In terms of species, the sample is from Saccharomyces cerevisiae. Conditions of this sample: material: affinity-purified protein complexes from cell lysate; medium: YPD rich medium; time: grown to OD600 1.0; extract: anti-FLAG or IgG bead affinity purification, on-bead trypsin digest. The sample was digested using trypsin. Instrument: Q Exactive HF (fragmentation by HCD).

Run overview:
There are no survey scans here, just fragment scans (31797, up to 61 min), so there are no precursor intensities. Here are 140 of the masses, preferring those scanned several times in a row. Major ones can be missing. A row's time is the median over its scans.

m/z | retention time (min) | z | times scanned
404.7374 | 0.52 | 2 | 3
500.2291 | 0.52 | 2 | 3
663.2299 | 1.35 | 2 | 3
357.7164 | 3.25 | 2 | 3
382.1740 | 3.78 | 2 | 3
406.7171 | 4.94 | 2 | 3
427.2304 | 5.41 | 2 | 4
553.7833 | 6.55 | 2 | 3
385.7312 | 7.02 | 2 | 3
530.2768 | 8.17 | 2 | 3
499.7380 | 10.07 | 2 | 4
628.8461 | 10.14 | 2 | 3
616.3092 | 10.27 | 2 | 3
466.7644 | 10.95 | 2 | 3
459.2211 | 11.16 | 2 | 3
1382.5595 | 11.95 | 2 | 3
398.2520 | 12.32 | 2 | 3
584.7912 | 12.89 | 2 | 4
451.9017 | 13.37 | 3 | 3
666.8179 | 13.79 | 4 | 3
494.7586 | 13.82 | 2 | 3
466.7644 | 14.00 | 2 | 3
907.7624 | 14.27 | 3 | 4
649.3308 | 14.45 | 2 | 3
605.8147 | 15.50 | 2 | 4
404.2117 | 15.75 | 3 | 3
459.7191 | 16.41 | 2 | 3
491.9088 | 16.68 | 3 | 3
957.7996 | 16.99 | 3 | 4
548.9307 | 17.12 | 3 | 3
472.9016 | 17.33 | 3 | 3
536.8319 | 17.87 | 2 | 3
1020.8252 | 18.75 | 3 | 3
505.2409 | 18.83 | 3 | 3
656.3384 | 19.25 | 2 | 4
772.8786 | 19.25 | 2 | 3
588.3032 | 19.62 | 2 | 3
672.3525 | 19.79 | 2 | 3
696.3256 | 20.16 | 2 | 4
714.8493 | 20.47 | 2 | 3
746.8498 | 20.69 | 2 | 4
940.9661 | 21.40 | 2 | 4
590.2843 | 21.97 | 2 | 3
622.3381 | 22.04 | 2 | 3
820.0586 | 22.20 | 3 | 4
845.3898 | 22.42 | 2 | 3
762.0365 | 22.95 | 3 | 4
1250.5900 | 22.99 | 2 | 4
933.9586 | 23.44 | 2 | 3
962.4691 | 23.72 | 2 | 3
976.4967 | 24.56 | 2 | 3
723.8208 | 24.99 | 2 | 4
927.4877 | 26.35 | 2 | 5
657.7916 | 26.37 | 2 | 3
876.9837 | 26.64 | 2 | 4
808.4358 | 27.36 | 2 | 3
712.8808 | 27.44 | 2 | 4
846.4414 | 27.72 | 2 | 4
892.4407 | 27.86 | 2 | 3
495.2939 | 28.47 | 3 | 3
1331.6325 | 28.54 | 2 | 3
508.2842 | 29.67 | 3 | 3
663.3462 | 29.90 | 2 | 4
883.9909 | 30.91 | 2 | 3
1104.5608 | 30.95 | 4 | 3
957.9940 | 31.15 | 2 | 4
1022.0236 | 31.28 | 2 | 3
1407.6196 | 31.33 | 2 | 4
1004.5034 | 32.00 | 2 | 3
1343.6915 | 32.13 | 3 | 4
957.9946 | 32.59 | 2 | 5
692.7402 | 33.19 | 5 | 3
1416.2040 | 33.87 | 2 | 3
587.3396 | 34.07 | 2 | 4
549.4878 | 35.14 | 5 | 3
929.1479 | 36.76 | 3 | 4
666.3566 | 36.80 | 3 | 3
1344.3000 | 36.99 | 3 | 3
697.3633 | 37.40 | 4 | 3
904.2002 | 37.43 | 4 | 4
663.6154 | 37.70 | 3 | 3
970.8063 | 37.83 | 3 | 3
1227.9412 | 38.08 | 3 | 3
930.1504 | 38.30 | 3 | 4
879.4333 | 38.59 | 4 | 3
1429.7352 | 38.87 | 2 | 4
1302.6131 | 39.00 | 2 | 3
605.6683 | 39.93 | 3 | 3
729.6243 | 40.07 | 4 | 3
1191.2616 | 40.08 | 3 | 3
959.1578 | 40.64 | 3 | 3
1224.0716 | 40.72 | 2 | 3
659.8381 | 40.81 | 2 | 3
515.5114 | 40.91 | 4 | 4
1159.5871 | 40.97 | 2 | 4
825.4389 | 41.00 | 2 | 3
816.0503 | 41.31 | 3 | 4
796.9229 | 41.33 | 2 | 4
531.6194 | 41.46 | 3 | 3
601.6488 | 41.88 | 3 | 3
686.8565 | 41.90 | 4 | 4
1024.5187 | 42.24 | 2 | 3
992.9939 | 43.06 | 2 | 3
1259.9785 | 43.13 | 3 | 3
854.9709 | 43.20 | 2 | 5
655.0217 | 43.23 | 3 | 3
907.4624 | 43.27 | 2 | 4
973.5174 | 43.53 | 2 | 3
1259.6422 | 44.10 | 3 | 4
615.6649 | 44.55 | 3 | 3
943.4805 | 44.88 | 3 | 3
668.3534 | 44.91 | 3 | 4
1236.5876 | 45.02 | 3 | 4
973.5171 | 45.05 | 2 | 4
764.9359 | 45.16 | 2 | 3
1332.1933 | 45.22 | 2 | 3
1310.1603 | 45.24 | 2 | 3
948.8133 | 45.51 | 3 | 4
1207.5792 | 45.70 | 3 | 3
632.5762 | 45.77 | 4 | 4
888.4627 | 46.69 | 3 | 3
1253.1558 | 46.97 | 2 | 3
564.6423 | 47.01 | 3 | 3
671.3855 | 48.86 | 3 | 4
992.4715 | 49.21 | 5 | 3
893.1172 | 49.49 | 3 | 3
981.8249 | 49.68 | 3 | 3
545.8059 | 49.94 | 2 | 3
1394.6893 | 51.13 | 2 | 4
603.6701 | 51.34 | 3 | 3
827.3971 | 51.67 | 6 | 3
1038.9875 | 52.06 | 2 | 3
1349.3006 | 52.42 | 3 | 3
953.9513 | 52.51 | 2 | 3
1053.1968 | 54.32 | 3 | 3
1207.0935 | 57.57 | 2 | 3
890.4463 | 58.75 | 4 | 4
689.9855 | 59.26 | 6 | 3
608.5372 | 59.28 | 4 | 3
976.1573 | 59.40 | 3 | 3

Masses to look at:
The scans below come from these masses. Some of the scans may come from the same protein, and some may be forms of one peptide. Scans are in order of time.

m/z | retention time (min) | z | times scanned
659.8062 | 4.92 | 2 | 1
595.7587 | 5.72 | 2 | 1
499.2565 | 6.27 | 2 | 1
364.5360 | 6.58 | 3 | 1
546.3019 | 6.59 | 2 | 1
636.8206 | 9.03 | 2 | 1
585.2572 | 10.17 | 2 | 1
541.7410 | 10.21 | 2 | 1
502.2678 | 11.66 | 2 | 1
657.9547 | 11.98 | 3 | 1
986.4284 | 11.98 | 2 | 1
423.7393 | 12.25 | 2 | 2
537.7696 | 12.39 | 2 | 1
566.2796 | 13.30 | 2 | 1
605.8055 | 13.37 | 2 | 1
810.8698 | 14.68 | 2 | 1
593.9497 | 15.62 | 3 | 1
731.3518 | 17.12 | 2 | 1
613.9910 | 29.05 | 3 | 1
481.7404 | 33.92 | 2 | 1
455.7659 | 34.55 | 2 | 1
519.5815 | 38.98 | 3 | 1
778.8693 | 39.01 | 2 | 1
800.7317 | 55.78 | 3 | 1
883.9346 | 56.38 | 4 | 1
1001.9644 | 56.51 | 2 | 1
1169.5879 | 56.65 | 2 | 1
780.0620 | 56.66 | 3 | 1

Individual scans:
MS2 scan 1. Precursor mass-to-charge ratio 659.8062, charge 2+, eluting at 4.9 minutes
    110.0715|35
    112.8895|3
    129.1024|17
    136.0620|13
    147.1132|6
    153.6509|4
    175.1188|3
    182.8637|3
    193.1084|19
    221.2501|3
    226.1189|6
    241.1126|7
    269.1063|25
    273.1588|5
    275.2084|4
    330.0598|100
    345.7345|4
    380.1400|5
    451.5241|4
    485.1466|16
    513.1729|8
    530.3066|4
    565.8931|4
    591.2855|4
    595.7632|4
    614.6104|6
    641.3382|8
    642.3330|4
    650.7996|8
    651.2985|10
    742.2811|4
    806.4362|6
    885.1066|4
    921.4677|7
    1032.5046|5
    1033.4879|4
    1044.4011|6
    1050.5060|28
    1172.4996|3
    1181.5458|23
Suggested sequence: HMEDQTSTNKK (99%)
Assignments: {"147.1132": "y1", "275.2084": "y2", "806.4362": "y7", "921.4677": "y8", "1050.5060": "y9", "1181.5458": "y10", "269.1063": "b2", "513.1729": "b4", "742.2811": "b6", "1044.4011": "b9", "1172.4996": "b10", "129.1024": "y1-H2O", "1032.5046": "y9-H2O", "1033.4879": "y9-NH3", "380.1400": "b3-H2O", "241.1126": "a2", "650.7996": "precursor-H2O(2+)", "651.2985": "precursor-NH3(2+)", "110.0715": "imm H"}

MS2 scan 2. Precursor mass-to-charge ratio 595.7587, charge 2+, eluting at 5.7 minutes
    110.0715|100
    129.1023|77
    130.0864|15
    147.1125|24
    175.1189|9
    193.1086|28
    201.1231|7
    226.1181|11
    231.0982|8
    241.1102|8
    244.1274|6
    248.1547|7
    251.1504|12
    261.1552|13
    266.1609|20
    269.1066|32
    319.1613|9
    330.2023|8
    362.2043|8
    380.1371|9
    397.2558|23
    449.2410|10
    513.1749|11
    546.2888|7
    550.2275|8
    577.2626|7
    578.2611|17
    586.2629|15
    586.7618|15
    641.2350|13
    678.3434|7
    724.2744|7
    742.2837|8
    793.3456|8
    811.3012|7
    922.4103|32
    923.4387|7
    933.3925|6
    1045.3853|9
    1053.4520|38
Compared with scan 1, the neutral mass is about 128.10 Da lighter. The peaks in common include that scan's b2, b4, b6 and y1. Shifted by that mass: scan 1's y7 to 678.3434 (y6 here), y9 to 922.4103 (y8 here), y10 to 1053.4520 (y9 here).
Suggested sequence: HMEDQTSTNK (99%)
Assignments: {"147.1125": "y1", "261.1552": "y2", "362.2043": "y3", "449.2410": "y4", "678.3434": "y6", "922.4103": "y8", "1053.4520": "y9", "269.1066": "b2", "513.1749": "b4", "641.2350": "b5", "742.2837": "b6", "129.1023": "y1-H2O", "130.0864": "y1-NH3", "244.1274": "y2-NH3", "380.1371": "b3-H2O", "724.2744": "b6-H2O", "811.3012": "b7-H2O", "241.1102": "a2", "586.7618": "precursor-H2O(2+)", "110.0715": "imm H"}

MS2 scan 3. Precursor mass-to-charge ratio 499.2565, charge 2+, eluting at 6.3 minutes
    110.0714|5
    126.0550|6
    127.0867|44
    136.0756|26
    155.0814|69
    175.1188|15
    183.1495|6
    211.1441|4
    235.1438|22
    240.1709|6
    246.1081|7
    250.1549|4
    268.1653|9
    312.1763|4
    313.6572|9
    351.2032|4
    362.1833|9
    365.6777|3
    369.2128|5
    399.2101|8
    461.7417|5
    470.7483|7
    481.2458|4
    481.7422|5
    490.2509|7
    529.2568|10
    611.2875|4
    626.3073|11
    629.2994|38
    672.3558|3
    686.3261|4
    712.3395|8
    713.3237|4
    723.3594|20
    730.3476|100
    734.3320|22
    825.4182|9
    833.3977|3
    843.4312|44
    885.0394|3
Suggested sequence: GPLTETSHR (99%)
Assignments: {"175.1188": "y1", "312.1763": "y2", "399.2101": "y3", "629.2994": "y5", "730.3476": "y6", "365.6777": "y6(2+)", "843.4312": "y7", "470.7483": "y8(2+)", "155.0814": "b2", "268.1653": "b3", "369.2128": "b4", "611.2875": "y5-H2O", "712.3395": "y6-H2O", "713.3237": "y6-NH3", "825.4182": "y7-H2O", "461.7417": "y8-H2O(2+)", "250.1549": "b3-H2O", "351.2032": "b4-H2O", "127.0867": "a2", "240.1709": "a3", "490.2509": "precursor-H2O(2+)", "183.1495": "int. PL-CO", "211.1441": "int. PL", "110.0714": "imm H"}

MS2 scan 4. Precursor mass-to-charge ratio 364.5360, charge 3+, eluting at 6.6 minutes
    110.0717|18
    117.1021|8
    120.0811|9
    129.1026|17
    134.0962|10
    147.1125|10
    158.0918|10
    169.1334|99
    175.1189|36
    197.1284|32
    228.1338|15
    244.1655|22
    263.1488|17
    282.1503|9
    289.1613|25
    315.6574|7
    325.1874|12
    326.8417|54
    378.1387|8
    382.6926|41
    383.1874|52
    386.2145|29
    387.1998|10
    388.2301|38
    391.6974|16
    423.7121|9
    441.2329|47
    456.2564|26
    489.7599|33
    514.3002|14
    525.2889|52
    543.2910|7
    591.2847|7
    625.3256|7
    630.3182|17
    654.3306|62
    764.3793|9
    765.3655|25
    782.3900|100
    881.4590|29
Suggested sequence: IPVQEHVNR (99%)
Assignments: {"175.1189": "y1", "289.1613": "y2", "388.2301": "y3", "525.2889": "y4", "263.1488": "y4(2+)", "654.3306": "y5", "782.3900": "y6", "391.6974": "y6(2+)", "881.4590": "y7", "441.2329": "y7(2+)", "489.7599": "y8(2+)", "326.8417": "y8(3+)", "158.0918": "y1-NH3", "764.3793": "y6-H2O", "765.3655": "y6-NH3", "382.6926": "y6-H2O(2+)", "383.1874": "y6-NH3(2+)", "169.1334": "int. PV-CO", "197.1284": "int. PV", "228.1338": "int. VQ", "325.1874": "int. PVQ", "591.2847": "int. PVQEH", "110.0717": "imm H"}

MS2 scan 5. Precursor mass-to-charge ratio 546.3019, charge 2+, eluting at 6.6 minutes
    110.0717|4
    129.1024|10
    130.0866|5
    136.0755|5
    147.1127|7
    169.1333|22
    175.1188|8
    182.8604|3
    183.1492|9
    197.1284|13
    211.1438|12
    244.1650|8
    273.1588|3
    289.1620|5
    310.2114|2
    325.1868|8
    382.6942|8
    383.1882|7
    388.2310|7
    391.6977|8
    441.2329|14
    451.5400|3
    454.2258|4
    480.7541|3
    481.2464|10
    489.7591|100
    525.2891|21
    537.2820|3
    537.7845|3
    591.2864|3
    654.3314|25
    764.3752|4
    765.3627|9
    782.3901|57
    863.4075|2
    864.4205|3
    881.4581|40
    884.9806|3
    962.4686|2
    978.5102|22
The same neutral mass as scan 4, at another charge and at about the same time. Recurring here: scan 4's y3, y4, y5, y6, y6(2+), y7, y7(2+) and y8(2+).
Suggested sequence: IPVQEHVNR (99%)
Assignments: {"175.1188": "y1", "289.1620": "y2", "388.2310": "y3", "525.2891": "y4", "654.3314": "y5", "782.3901": "y6", "391.6977": "y6(2+)", "881.4581": "y7", "441.2329": "y7(2+)", "978.5102": "y8", "489.7591": "y8(2+)", "211.1438": "b2", "310.2114": "b3", "764.3752": "y6-H2O", "765.3627": "y6-NH3", "382.6942": "y6-H2O(2+)", "383.1882": "y6-NH3(2+)", "480.7541": "y8-H2O(2+)", "481.2464": "y8-NH3(2+)", "183.1492": "a2", "537.7845": "precursor-NH3(2+)", "169.1333": "int. PV-CO", "197.1284": "int. PV", "325.1868": "int. PVQ", "454.2258": "int. PVQE", "591.2864": "int. PVQEH", "110.0717": "imm H"}

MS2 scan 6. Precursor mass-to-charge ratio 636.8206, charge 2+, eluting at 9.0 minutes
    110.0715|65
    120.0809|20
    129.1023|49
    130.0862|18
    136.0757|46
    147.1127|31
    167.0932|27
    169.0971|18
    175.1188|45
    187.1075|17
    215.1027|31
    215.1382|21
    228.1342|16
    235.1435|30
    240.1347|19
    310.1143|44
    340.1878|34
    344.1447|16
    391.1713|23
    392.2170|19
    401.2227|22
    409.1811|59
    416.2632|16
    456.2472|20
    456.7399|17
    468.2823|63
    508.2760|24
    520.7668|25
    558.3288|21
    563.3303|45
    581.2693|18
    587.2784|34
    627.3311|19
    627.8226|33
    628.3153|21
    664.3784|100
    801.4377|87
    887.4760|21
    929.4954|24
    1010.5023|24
Suggested sequence: VDEQHTFIQR (99%)
Assignments: {"175.1188": "y1", "416.2632": "y3", "563.3303": "y4", "664.3784": "y5", "801.4377": "y6", "401.2227": "y6(2+)", "929.4954": "y7", "215.1027": "b2", "344.1447": "b3", "392.2170": "y6-H2O(2+)", "456.2472": "y7-H2O(2+)", "456.7399": "y7-NH3(2+)", "520.7668": "y8-H2O(2+)", "187.1075": "a2", "110.0715": "imm H", "120.0809": "imm F"}

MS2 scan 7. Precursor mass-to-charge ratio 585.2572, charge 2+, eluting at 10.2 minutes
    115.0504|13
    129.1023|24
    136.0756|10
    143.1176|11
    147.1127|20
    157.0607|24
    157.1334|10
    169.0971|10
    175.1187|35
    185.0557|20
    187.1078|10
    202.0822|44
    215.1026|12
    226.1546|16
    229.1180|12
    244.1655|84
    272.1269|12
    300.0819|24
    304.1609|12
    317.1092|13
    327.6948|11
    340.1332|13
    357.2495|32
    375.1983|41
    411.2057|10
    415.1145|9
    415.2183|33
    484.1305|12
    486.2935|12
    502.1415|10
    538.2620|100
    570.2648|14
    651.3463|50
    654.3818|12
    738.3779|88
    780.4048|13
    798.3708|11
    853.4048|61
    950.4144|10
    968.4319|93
Suggested sequence: SNDDSLYAER (99%)
Assignments: {"175.1187": "y1", "304.1609": "y2", "375.1983": "y3", "538.2620": "y4", "651.3463": "y5", "738.3779": "y6", "853.4048": "y7", "968.4319": "y8", "202.0822": "b2", "317.1092": "b3", "950.4144": "y8-H2O", "185.0557": "b2-NH3", "300.0819": "b3-NH3", "502.1415": "b5-NH3", "136.0756": "imm Y"}

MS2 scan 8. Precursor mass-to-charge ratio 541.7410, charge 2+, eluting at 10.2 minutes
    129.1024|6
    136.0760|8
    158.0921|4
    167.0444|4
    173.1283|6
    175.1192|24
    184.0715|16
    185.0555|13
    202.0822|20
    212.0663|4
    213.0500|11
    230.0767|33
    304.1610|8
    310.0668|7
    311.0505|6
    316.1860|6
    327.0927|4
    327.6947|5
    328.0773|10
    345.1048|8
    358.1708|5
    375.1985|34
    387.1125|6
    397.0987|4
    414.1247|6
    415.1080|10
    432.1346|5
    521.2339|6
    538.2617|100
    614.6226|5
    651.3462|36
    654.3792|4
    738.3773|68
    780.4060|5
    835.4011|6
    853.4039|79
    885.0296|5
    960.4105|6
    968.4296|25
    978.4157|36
Relative to scan 7, the neutral mass is about 87.03 Da lighter. The peaks in common include that scan's y1, y2, y3, y4, y5, y6, y7 and y8. Moved by the same mass: scan 7's b3 to 230.0767 (b2 here).
Suggested sequence: NDDSLYAER (99%)
Assignments: {"175.1192": "y1", "304.1610": "y2", "375.1985": "y3", "538.2617": "y4", "651.3462": "y5", "738.3773": "y6", "853.4039": "y7", "968.4296": "y8", "230.0767": "b2", "345.1048": "b3", "432.1346": "b4", "158.0921": "y1-NH3", "358.1708": "y3-NH3", "521.2339": "y4-NH3", "835.4011": "y7-H2O", "212.0663": "b2-H2O", "213.0500": "b2-NH3", "327.0927": "b3-H2O", "328.0773": "b3-NH3", "414.1247": "b4-H2O", "415.1080": "b4-NH3", "202.0822": "a2", "136.0760": "imm Y"}

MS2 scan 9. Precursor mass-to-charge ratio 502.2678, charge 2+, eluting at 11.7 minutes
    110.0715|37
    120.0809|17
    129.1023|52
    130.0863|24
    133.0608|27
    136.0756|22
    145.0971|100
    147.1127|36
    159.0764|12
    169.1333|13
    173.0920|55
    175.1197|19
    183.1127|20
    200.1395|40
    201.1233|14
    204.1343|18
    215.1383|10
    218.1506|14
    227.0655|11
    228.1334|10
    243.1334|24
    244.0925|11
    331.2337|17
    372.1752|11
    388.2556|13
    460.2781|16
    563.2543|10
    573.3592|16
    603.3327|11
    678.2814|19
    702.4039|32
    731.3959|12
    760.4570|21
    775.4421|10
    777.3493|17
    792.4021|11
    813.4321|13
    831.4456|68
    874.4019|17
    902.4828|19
Suggested sequence: TAEEIELAK (99%)
Assignments: {"147.1127": "y1", "218.1506": "y2", "331.2337": "y3", "460.2781": "y4", "573.3592": "y5", "702.4039": "y6", "831.4456": "y7", "902.4828": "y8", "173.0920": "b2", "129.1023": "y1-H2O", "130.0863": "y1-NH3", "200.1395": "y2-H2O", "201.1233": "y2-NH3", "813.4321": "y7-H2O", "145.0971": "a2", "215.1383": "int. EI-CO", "243.1334": "int. EI", "372.1752": "int. EEI"}

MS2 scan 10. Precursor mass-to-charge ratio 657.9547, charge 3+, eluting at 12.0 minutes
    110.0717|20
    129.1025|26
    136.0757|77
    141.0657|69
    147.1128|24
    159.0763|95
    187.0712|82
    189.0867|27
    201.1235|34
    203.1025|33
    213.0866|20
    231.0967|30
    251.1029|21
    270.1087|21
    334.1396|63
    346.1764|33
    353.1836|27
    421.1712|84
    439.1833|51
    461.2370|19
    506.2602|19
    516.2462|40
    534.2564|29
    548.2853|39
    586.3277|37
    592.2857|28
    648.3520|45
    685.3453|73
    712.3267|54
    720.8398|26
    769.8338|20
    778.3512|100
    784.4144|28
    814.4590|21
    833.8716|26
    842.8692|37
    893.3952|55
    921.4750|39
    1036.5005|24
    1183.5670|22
Suggested sequence: GETEDQEFDHVHC(cam)QLK (99%)
Assignments: {"147.1128": "y1", "548.2853": "y4", "685.3453": "y5", "784.4144": "y6", "921.4750": "y7", "461.2370": "y7(2+)", "1036.5005": "y8", "1183.5670": "y9", "592.2857": "y9(2+)", "720.8398": "y11(2+)", "778.3512": "y12(2+)", "842.8692": "y13(2+)", "893.3952": "y14(2+)", "187.0712": "b2", "129.1025": "y1-H2O", "712.3267": "y11-NH3(2+)", "769.8338": "y12-NH3(2+)", "833.8716": "y13-H2O(2+)", "270.1087": "b3-H2O", "159.0763": "a2", "203.1025": "int. ET-CO", "213.0866": "int. ET-H2O", "231.0967": "int. ET", "110.0717": "imm H"}

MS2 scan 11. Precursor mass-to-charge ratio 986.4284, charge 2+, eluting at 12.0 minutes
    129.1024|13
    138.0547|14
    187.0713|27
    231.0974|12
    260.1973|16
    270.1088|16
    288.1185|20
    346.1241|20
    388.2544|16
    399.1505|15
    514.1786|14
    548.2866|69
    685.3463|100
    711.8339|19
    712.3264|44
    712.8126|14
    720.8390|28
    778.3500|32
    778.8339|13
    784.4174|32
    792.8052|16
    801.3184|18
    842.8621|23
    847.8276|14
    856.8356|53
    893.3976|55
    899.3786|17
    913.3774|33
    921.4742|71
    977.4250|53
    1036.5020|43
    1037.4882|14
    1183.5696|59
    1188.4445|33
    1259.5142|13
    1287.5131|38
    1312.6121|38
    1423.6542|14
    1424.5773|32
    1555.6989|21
Same neutral mass as scan 10, at another charge and at about the same time. The peaks in common include that scan's y5, y6, y7, y8, y9, y11(2+), y12(2+) and y14(2+).
Suggested sequence: GETEDQEFDHVHC(cam)QLK (99%)
Assignments: {"260.1973": "y2", "388.2544": "y3", "548.2866": "y4", "685.3463": "y5", "784.4174": "y6", "921.4742": "y7", "1036.5020": "y8", "1183.5696": "y9", "1312.6121": "y10", "720.8390": "y11(2+)", "1555.6989": "y12", "778.3500": "y12(2+)", "893.3976": "y14(2+)", "187.0713": "b2", "288.1185": "b3", "1188.4445": "b10", "1287.5131": "b11", "1424.5773": "b12", "792.8052": "b13(2+)", "856.8356": "b14(2+)", "913.3774": "b15(2+)", "129.1024": "y1-H2O", "1423.6542": "y11-NH3", "711.8339": "y11-H2O(2+)", "712.3264": "y11-NH3(2+)", "270.1088": "b3-H2O", "399.1505": "b4-H2O", "514.1786": "b5-H2O", "847.8276": "b14-H2O(2+)", "1259.5142": "a11", "977.4250": "precursor-H2O(2+)", "231.0974": "int. ET", "346.1241": "int. TED"}

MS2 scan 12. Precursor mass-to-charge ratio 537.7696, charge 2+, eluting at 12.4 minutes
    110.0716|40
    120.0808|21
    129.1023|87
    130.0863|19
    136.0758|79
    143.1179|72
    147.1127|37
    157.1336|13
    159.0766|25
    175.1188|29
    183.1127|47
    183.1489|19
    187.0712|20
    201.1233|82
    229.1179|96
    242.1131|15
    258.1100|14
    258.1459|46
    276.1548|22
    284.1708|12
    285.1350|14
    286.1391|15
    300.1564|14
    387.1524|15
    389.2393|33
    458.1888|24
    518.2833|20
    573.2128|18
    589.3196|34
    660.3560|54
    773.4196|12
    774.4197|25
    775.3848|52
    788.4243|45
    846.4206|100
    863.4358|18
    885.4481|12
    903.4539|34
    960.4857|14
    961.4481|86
Suggested sequence: LDADAAEIEK (99%)
Assignments: {"147.1127": "y1", "276.1548": "y2", "389.2393": "y3", "518.2833": "y4", "589.3196": "y5", "660.3560": "y6", "775.3848": "y7", "846.4206": "y8", "961.4481": "y9", "229.1179": "b2", "300.1564": "b3", "129.1023": "y1-H2O", "130.0863": "y1-NH3", "258.1459": "y2-H2O", "201.1233": "a2", "159.0766": "int. DA-CO", "187.0712": "int. DA", "258.1100": "int. ADA", "387.1524": "int. DAAE"}

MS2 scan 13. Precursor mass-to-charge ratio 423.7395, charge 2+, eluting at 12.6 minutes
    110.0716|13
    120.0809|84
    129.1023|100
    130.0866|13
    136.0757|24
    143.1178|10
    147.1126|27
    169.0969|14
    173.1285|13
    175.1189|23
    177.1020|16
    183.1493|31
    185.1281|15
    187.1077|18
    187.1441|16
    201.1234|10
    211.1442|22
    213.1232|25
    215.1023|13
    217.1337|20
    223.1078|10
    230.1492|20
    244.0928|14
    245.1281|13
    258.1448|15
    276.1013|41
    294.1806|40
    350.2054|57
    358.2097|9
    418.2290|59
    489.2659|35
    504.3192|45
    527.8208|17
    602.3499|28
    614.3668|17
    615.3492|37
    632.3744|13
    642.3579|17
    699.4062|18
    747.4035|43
Suggested sequence: VDQPIFK (99%)
Assignments: {"147.1126": "y1", "294.1806": "y2", "504.3192": "y4", "632.3744": "y5", "747.4035": "y6", "215.1023": "b2", "129.1023": "y1-H2O", "130.0866": "y1-NH3", "615.3492": "y5-NH3", "187.1077": "a2", "358.2097": "int. PIF", "120.0809": "imm F"}

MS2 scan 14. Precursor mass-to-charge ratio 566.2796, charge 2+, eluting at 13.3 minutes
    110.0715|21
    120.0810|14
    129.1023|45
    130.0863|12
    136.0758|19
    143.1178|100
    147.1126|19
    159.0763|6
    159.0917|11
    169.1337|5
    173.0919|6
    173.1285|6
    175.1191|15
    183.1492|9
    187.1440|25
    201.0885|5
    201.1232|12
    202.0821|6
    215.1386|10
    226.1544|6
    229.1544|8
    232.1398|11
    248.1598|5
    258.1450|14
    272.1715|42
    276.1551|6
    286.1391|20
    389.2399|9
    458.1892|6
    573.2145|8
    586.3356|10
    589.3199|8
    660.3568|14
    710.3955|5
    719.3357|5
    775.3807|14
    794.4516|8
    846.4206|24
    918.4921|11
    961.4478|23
Against scan 12, the neutral mass is about 57.02 Da heavier. Recurring here: scan 12's y1, y2, y3, y5, y6, y7, y8 and y9. Moved by the same mass: that scan's b2 to 286.1391.
Suggested sequence: (cam)-LDADAAEIEK (85%)
Assignments: {"147.1126": "y1", "276.1551": "y2", "389.2399": "y3", "589.3199": "y5", "660.3568": "y6", "775.3807": "y7", "846.4206": "y8", "961.4478": "y9", "286.1391": "b2", "129.1023": "y1-H2O", "130.0863": "y1-NH3", "143.1178": "a1", "258.1450": "a2", "173.0919": "int. AE-CO", "201.0885": "int. AE"}

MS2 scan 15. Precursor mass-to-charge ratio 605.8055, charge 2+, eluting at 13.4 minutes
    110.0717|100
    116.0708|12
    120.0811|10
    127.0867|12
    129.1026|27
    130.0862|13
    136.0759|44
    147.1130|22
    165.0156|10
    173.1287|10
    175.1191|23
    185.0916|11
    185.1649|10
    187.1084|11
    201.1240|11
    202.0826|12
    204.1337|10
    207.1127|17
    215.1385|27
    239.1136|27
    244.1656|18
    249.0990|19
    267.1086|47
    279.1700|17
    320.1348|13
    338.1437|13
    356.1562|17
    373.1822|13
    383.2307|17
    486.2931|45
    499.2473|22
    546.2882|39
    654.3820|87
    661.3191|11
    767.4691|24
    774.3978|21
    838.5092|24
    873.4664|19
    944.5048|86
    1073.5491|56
Suggested sequence: HEAVIDEIER (99%)
Assignments: {"175.1191": "y1", "546.2882": "y4", "661.3191": "y5", "774.3978": "y6", "873.4664": "y7", "944.5048": "y8", "1073.5491": "y9", "267.1086": "b2", "338.1437": "b3", "249.0990": "b2-H2O", "320.1348": "b3-H2O", "239.1136": "a2", "110.0717": "imm H"}

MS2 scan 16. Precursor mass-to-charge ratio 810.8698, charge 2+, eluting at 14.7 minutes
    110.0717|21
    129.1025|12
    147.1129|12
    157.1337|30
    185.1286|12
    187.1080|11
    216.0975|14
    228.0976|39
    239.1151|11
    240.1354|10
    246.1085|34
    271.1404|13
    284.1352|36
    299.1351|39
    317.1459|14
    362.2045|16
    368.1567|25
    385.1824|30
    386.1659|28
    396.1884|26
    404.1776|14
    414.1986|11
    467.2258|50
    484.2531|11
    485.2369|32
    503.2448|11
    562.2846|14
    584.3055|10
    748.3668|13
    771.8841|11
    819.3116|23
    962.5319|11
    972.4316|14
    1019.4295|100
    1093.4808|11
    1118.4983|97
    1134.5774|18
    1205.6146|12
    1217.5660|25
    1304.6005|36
Suggested sequence: AINDNSEEWAESQK (90%)
Assignments: {"147.1129": "y1", "362.2045": "y3", "562.2846": "y5", "748.3668": "y6", "1093.4808": "y9", "185.1286": "b2", "414.1986": "b4", "129.1025": "y1-H2O", "396.1884": "b4-H2O", "157.1337": "a2"}

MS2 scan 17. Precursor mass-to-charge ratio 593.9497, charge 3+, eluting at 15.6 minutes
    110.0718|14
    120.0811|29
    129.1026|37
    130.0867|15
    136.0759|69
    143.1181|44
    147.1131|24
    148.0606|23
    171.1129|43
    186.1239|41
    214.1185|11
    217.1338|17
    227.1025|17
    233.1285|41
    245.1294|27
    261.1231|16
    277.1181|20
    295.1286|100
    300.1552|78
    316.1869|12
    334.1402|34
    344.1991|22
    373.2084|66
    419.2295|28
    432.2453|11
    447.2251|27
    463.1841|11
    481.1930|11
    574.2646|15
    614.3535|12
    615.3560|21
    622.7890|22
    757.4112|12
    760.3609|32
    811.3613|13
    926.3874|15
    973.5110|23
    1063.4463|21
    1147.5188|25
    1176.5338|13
Suggested sequence: YPPFVLHDAHDDPEK (99%)
Assignments: {"147.1131": "y1", "373.2084": "y3", "811.3613": "y7", "926.3874": "y8", "1063.4463": "y9", "1176.5338": "y10", "760.3609": "y13(2+)", "261.1231": "b2", "129.1026": "y1-H2O", "130.0867": "y1-NH3", "233.1285": "a2", "344.1991": "int. PFV", "110.0718": "imm H", "120.0811": "imm F", "136.0759": "imm Y"}

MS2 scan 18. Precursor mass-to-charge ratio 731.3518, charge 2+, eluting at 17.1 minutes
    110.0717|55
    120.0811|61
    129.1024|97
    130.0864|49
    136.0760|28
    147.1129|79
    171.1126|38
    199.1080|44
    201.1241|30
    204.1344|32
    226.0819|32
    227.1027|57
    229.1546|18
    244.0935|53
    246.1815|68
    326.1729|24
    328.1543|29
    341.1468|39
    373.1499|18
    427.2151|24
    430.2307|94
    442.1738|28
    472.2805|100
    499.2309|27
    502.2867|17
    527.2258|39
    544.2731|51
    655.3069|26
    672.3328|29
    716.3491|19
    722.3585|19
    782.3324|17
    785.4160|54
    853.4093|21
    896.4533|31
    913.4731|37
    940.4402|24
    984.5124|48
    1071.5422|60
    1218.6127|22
Suggested sequence: ENFSAQLQNPEGK (99%)
Assignments: {"147.1129": "y1", "204.1344": "y2", "430.2307": "y4", "544.2731": "y5", "672.3328": "y6", "785.4160": "y7", "913.4731": "y8", "984.5124": "y9", "1071.5422": "y10", "1218.6127": "y11", "244.0935": "b2", "129.1024": "y1-H2O", "130.0864": "y1-NH3", "655.3069": "y6-NH3", "328.1543": "y6-NH3(2+)", "896.4533": "y8-NH3", "226.0819": "b2-H2O", "373.1499": "b3-H2O", "199.1080": "int. PE-CO", "227.1027": "int. PE", "341.1468": "int. NPE", "120.0811": "imm F"}

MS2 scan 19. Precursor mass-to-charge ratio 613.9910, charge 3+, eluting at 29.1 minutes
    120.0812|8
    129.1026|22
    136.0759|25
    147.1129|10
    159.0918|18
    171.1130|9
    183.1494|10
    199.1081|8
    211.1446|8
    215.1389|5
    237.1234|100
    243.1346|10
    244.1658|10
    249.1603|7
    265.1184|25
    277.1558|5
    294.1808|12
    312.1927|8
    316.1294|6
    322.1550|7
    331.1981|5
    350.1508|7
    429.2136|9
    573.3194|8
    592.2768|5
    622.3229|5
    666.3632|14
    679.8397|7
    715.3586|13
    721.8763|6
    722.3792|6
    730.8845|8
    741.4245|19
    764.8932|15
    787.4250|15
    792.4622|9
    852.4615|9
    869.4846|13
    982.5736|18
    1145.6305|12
Suggested sequence: TPIVADADAGHGGLTAVFK (90%)
Assignments: {"147.1129": "y1", "294.1808": "y2", "792.4622": "y8", "622.3229": "y13(2+)", "679.8397": "y14(2+)", "715.3586": "y15(2+)", "764.8932": "y16(2+)", "199.1081": "b2", "312.1927": "b3", "129.1026": "y1-H2O", "277.1558": "y2-NH3", "331.1981": "y6-NH3(2+)", "171.1130": "a2", "120.0812": "imm F"}

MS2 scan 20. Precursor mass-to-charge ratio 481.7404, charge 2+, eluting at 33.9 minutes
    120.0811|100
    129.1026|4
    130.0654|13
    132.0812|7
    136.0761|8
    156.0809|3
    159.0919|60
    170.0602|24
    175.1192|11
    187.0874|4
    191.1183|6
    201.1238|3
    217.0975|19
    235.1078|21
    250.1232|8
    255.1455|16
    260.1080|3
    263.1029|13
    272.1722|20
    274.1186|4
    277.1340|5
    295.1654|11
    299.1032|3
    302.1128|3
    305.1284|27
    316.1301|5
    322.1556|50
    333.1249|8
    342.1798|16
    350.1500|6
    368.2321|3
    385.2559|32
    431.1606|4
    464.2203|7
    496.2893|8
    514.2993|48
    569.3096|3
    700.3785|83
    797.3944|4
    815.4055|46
Suggested sequence: FDWELPR (99%)
Assignments: {"175.1192": "y1", "272.1722": "y2", "385.2559": "y3", "514.2993": "y4", "700.3785": "y5", "815.4055": "y6", "263.1029": "b2", "255.1455": "y2-NH3", "368.2321": "y3-NH3", "496.2893": "y4-H2O", "342.1798": "y5-NH3(2+)", "797.3944": "y6-H2O", "235.1078": "a2", "274.1186": "int. DW-CO", "302.1128": "int. DW", "316.1301": "int. WE", "120.0811": "imm F", "159.0919": "imm W"}

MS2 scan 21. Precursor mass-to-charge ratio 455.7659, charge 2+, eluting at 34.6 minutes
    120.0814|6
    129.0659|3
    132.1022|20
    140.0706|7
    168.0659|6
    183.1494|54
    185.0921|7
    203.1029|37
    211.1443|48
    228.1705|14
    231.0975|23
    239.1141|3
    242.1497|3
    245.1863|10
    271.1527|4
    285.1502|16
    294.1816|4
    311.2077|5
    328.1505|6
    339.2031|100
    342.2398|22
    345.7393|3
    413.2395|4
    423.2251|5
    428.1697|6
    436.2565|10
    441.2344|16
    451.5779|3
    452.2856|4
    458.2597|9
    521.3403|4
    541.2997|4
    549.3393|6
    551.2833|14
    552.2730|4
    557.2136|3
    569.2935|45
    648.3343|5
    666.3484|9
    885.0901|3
Suggested sequence: TEPLQPLI (99%)
Assignments: {"132.1022": "y1", "245.1863": "y2", "342.2398": "y3", "231.0975": "b2", "328.1505": "b3", "441.2344": "b4", "569.2935": "b5", "666.3484": "b6", "452.2856": "y4-H2O", "423.2251": "b4-H2O", "551.2833": "b5-H2O", "648.3343": "b6-H2O", "203.1029": "a2", "413.2395": "a4", "541.2997": "a5", "339.2031": "int. PLQ", "436.2565": "int. PLQP", "549.3393": "int. PLQPL"}

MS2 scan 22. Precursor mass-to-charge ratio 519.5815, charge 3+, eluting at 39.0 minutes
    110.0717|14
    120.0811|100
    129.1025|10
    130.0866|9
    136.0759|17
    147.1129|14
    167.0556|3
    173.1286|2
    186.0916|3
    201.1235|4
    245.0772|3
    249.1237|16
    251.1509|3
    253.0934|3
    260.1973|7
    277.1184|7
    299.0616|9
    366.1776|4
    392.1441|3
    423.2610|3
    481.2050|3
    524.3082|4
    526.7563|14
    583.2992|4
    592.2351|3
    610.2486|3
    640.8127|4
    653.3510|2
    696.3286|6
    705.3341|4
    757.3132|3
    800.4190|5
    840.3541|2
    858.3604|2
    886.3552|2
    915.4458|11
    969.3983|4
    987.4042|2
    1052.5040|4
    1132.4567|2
Suggested sequence: FEDLHDFETYLK (99%)
Assignments: {"147.1129": "y1", "260.1973": "y2", "423.2610": "y3", "524.3082": "y4", "653.3510": "y5", "800.4190": "y6", "915.4458": "y7", "1052.5040": "y8", "526.7563": "y8(2+)", "583.2992": "y9(2+)", "640.8127": "y10(2+)", "705.3341": "y11(2+)", "277.1184": "b2", "392.1441": "b3", "757.3132": "b6", "129.1025": "y1-H2O", "130.0866": "y1-NH3", "696.3286": "y11-H2O(2+)", "249.1237": "a2", "245.0772": "int. ED", "251.1509": "int. LH", "253.0934": "int. HD", "366.1776": "int. DLH", "481.2050": "int. DLHD", "110.0717": "imm H", "120.0811": "imm F", "136.0759": "imm Y"}

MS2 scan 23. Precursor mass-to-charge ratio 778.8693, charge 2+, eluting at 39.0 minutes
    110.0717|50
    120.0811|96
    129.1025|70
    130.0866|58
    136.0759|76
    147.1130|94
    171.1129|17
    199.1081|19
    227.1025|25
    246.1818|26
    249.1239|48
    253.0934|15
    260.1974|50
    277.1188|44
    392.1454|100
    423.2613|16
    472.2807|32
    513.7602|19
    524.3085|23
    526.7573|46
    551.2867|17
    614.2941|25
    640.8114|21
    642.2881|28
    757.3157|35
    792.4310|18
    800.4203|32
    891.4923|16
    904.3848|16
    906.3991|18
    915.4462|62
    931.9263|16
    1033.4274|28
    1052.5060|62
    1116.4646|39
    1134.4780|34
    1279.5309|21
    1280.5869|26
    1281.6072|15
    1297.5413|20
The same neutral mass as scan 22, at another charge and at about the same time. Recurring here: scan 22's y2, y3, y4, y6, y7, y8, y8(2+) and y10(2+).
Suggested sequence: FEDLHDFETYLK (99%)
Assignments: {"147.1130": "y1", "260.1974": "y2", "423.2613": "y3", "524.3085": "y4", "800.4203": "y6", "915.4462": "y7", "1052.5060": "y8", "526.7573": "y8(2+)", "640.8114": "y10(2+)", "277.1188": "b2", "392.1454": "b3", "642.2881": "b5", "757.3157": "b6", "904.3848": "b7", "1033.4274": "b8", "1134.4780": "b9", "1297.5413": "b10", "129.1025": "y1-H2O", "130.0866": "y1-NH3", "1116.4646": "b9-H2O", "1279.5309": "b10-H2O", "249.1239": "a2", "614.2941": "a5", "253.0934": "int. HD", "110.0717": "imm H", "120.0811": "imm F", "136.0759": "imm Y"}

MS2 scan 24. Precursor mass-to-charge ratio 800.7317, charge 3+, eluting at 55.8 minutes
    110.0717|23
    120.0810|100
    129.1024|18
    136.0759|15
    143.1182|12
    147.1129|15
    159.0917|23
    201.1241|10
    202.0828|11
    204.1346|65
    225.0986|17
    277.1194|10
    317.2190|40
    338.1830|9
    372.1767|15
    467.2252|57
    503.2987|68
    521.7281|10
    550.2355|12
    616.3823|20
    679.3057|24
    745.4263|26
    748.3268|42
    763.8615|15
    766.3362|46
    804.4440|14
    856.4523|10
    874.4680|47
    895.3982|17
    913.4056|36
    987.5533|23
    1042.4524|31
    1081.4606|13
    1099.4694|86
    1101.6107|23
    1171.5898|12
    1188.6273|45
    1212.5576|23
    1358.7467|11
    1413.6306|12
Suggested sequence: HSIEPDSFEGLSNLEEIWLGK (99%)
Assignments: {"147.1129": "y1", "204.1346": "y2", "317.2190": "y3", "503.2987": "y4", "616.3823": "y5", "745.4263": "y6", "874.4680": "y7", "987.5533": "y8", "1188.6273": "y10", "225.0986": "b2", "338.1830": "b3", "467.2252": "b4", "679.3057": "b6", "766.3362": "b7", "913.4056": "b8", "1042.4524": "b9", "521.7281": "b9(2+)", "1099.4694": "b10", "550.2355": "b10(2+)", "1212.5576": "b11", "1413.6306": "b13", "763.8615": "b14(2+)", "129.1024": "y1-H2O", "856.4523": "y7-H2O", "748.3268": "b7-H2O", "895.3982": "b8-H2O", "1081.4606": "b10-H2O", "201.1241": "int. SI", "202.0828": "int. SN", "277.1194": "int. FE", "372.1767": "int. LEE", "110.0717": "imm H", "120.0810": "imm F", "159.0917": "imm W"}

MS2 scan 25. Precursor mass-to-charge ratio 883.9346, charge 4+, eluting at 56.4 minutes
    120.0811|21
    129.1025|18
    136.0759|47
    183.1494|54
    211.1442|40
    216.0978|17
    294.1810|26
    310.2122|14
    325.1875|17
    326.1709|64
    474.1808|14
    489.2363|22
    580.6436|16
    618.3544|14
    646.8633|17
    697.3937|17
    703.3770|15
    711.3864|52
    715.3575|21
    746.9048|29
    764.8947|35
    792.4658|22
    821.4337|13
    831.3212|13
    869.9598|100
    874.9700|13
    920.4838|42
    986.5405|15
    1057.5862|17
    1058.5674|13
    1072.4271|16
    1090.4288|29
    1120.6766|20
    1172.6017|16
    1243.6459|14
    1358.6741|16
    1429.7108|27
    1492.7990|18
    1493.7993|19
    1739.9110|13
Suggested sequence: SQEELDEMGAPIDYLTPIVADADAGHGGLTAVFK as its M+2 isotope (99%)
Assignments: {"294.1810": "y2", "792.4658": "y8", "986.5405": "y10", "1057.5862": "y11", "1172.6017": "y12", "1243.6459": "y13", "1358.6741": "y14", "1429.7108": "y15", "715.3575": "y15(2+)", "764.8947": "y16(2+)", "821.4337": "y17(2+)", "869.9598": "y18(2+)", "920.4838": "y19(2+)", "1058.5674": "y21(2+)", "216.0978": "b2", "474.1808": "b4", "1090.4288": "b10", "129.1025": "y1-H2O", "1072.4271": "b10-H2O", "183.1494": "int. PI-CO", "211.1442": "int. PI", "310.2122": "int. PIV", "326.1709": "int. PID", "489.2363": "int. PIDY", "120.0811": "imm F", "136.0759": "imm Y"}

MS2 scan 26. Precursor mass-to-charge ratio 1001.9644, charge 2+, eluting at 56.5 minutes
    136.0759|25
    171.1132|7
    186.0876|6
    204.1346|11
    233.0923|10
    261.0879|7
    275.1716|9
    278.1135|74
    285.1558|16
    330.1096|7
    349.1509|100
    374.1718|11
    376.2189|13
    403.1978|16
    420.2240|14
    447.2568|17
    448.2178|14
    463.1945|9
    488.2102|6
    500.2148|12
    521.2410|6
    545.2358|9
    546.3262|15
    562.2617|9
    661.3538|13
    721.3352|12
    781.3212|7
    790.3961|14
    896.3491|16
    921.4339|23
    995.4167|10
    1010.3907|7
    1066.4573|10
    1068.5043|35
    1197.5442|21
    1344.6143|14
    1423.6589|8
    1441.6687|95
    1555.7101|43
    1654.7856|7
Suggested sequence: YNAVNPFEFMEDVATAGK (99%)
Assignments: {"204.1346": "y2", "275.1716": "y3", "376.2189": "y4", "447.2568": "y5", "546.3262": "y6", "661.3538": "y7", "790.3961": "y8", "921.4339": "y9", "1068.5043": "y10", "1197.5442": "y11", "1344.6143": "y12", "1441.6687": "y13", "721.3352": "y13(2+)", "1555.7101": "y14", "1654.7856": "y15", "278.1135": "b2", "349.1509": "b3", "448.2178": "b4", "562.2617": "b5", "1423.6589": "y13-H2O", "261.0879": "b2-NH3", "545.2358": "b5-NH3", "420.2240": "a4", "171.1132": "int. AV", "186.0876": "int. NA", "285.1558": "int. NAV", "374.1718": "int. PFE", "521.2410": "int. PFEF", "781.3212": "int. PFEFME", "136.0759": "imm Y"}

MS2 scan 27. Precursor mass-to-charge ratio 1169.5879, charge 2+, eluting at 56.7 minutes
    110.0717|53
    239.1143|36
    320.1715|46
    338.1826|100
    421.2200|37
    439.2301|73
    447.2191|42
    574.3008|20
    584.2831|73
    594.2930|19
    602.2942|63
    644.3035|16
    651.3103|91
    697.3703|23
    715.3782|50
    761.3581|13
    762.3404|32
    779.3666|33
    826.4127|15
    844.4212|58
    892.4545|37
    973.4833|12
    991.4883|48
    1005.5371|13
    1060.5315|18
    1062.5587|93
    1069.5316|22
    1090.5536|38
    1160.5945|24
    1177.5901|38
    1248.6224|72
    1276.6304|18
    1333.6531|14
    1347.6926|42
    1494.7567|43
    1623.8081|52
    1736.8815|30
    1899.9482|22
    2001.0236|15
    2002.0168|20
Suggested sequence: SIHTYIEFVADGLLQGFGNEK (99%)
Assignments: {"447.2191": "y4", "594.2930": "y5", "651.3103": "y6", "779.3666": "y7", "892.4545": "y8", "1005.5371": "y9", "1062.5587": "y10", "1177.5901": "y11", "1248.6224": "y12", "1347.6926": "y13", "1494.7567": "y14", "1623.8081": "y15", "1736.8815": "y16", "1899.9482": "y17", "1069.5316": "y19(2+)", "338.1826": "b3", "439.2301": "b4", "602.2942": "b5", "715.3782": "b6", "844.4212": "b7", "991.4883": "b8", "1090.5536": "b9", "1276.6304": "b11", "1333.6531": "b12", "761.3581": "y7-H2O", "762.3404": "y7-NH3", "1060.5315": "y19-H2O(2+)", "320.1715": "b3-H2O", "421.2200": "b4-H2O", "584.2831": "b5-H2O", "697.3703": "b6-H2O", "826.4127": "b7-H2O", "973.4833": "b8-H2O", "574.3008": "a5", "1160.5945": "precursor-H2O(2+)", "239.1143": "int. HT", "110.0717": "imm H"}

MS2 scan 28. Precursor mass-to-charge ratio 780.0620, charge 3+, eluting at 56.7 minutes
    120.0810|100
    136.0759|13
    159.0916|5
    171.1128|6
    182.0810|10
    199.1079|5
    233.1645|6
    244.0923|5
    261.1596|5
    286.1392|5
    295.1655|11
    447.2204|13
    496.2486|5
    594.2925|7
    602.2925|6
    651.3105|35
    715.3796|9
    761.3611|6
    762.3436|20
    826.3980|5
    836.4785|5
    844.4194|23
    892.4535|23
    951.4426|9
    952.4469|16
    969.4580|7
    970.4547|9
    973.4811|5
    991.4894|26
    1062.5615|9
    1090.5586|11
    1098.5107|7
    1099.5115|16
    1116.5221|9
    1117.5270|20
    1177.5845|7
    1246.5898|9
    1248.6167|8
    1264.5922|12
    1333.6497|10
The same neutral mass as scan 27, at another charge and at about the same time. Shared peaks include that scan's b12, y4, y5, y6, y8, y10, y11 and y12.
Suggested sequence: SIHTYIEFVADGLLQGFGNEK (99%)
Assignments: {"447.2204": "y4", "594.2925": "y5", "651.3105": "y6", "892.4535": "y8", "1062.5615": "y10", "1177.5845": "y11", "1248.6167": "y12", "602.2925": "b5", "715.3796": "b6", "844.4194": "b7", "991.4894": "b8", "496.2486": "b8(2+)", "1090.5586": "b9", "1333.6497": "b12", "761.3611": "y7-H2O", "762.3436": "y7-NH3", "973.4811": "b8-H2O", "171.1128": "int. VA", "244.0923": "int. NE", "286.1392": "int. VAD", "120.0810": "imm F", "136.0759": "imm Y"}

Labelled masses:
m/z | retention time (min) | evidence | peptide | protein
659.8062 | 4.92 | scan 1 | HMEDQTSTNKK | ICL1
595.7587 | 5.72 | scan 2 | HMEDQTSTNK | ICL1
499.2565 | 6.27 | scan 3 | GPLTETSHR | ICL1
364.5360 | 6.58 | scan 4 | IPVQEHVNR | ICL1
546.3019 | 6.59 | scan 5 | IPVQEHVNR | ICL1
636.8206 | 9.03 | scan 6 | VDEQHTFIQR | ICL1
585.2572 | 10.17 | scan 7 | SNDDSLYAER | RNR4
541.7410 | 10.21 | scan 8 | NDDSLYAER | RNR4
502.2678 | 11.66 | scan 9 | TAEEIELAK | RNR4
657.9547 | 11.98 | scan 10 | GETEDQEFDHVHC(cam)QLK | RGI2
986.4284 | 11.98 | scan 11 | GETEDQEFDHVHC(cam)QLK | RGI2
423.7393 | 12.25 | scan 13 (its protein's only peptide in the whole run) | VDQPIFK | ADD66 (rests on one peptide)
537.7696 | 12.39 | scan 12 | LDADAAEIEK | ICL1
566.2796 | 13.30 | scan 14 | (cam)-LDADAAEIEK | ICL1
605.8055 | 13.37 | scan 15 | HEAVIDEIER | ICL1
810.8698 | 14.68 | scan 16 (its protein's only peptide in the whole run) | AINDNSEEWAESQK | KRE33 (rests on one peptide)
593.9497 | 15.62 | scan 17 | YPPFVLHDAHDDPEK | RGI2
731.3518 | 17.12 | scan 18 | ENFSAQLQNPEGK | RNR4
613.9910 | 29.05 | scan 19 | TPIVADADAGHGGLTAVFK | ICL1
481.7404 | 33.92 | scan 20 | FDWELPR | ICL1
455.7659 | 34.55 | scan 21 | TEPLQPLI | RGI2
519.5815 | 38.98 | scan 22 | FEDLHDFETYLK | RGI2
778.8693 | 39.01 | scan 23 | FEDLHDFETYLK | RGI2
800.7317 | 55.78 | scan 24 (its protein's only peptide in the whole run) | HSIEPDSFEGLSNLEEIWLGK | SDS22 (rests on one peptide)
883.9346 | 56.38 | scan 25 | SQEELDEMGAPIDYLTPIVADADAGHGGLTAVFK as its M+2 isotope | ICL1
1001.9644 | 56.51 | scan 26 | YNAVNPFEFMEDVATAGK | RNR4
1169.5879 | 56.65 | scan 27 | SIHTYIEFVADGLLQGFGNEK | RNR4
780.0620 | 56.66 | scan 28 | SIHTYIEFVADGLLQGFGNEK | RNR4

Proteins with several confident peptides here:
- Scans 1, 2, 3, 4, 5, 6, 12, 14, 15, 19, 20 and 25: 10 peptides of Isocitrate lyase (ICL1, P28240). These scans cover residues 19-28, 159-192, 206-216, 226-234, 320-329, 347-355, 371-377 and 450-459 of its 557 residues.
- Scans 7, 8, 9, 18, 26, 27 and 28: 6 peptides of Ribonucleoside-diphosphate reductase small chain 2 (RNR4, P49723). These scans cover residues 58-66, 102-114, 169-178, 273-293 and 295-312 of its 345 residues.
- Scans 10, 11, 17, 21, 22 and 23: 4 peptides of Respiratory growth induced protein 2 (RGI2, P40188). These scans cover residues 27-54, 56-70 and 157-164 of its 164 residues.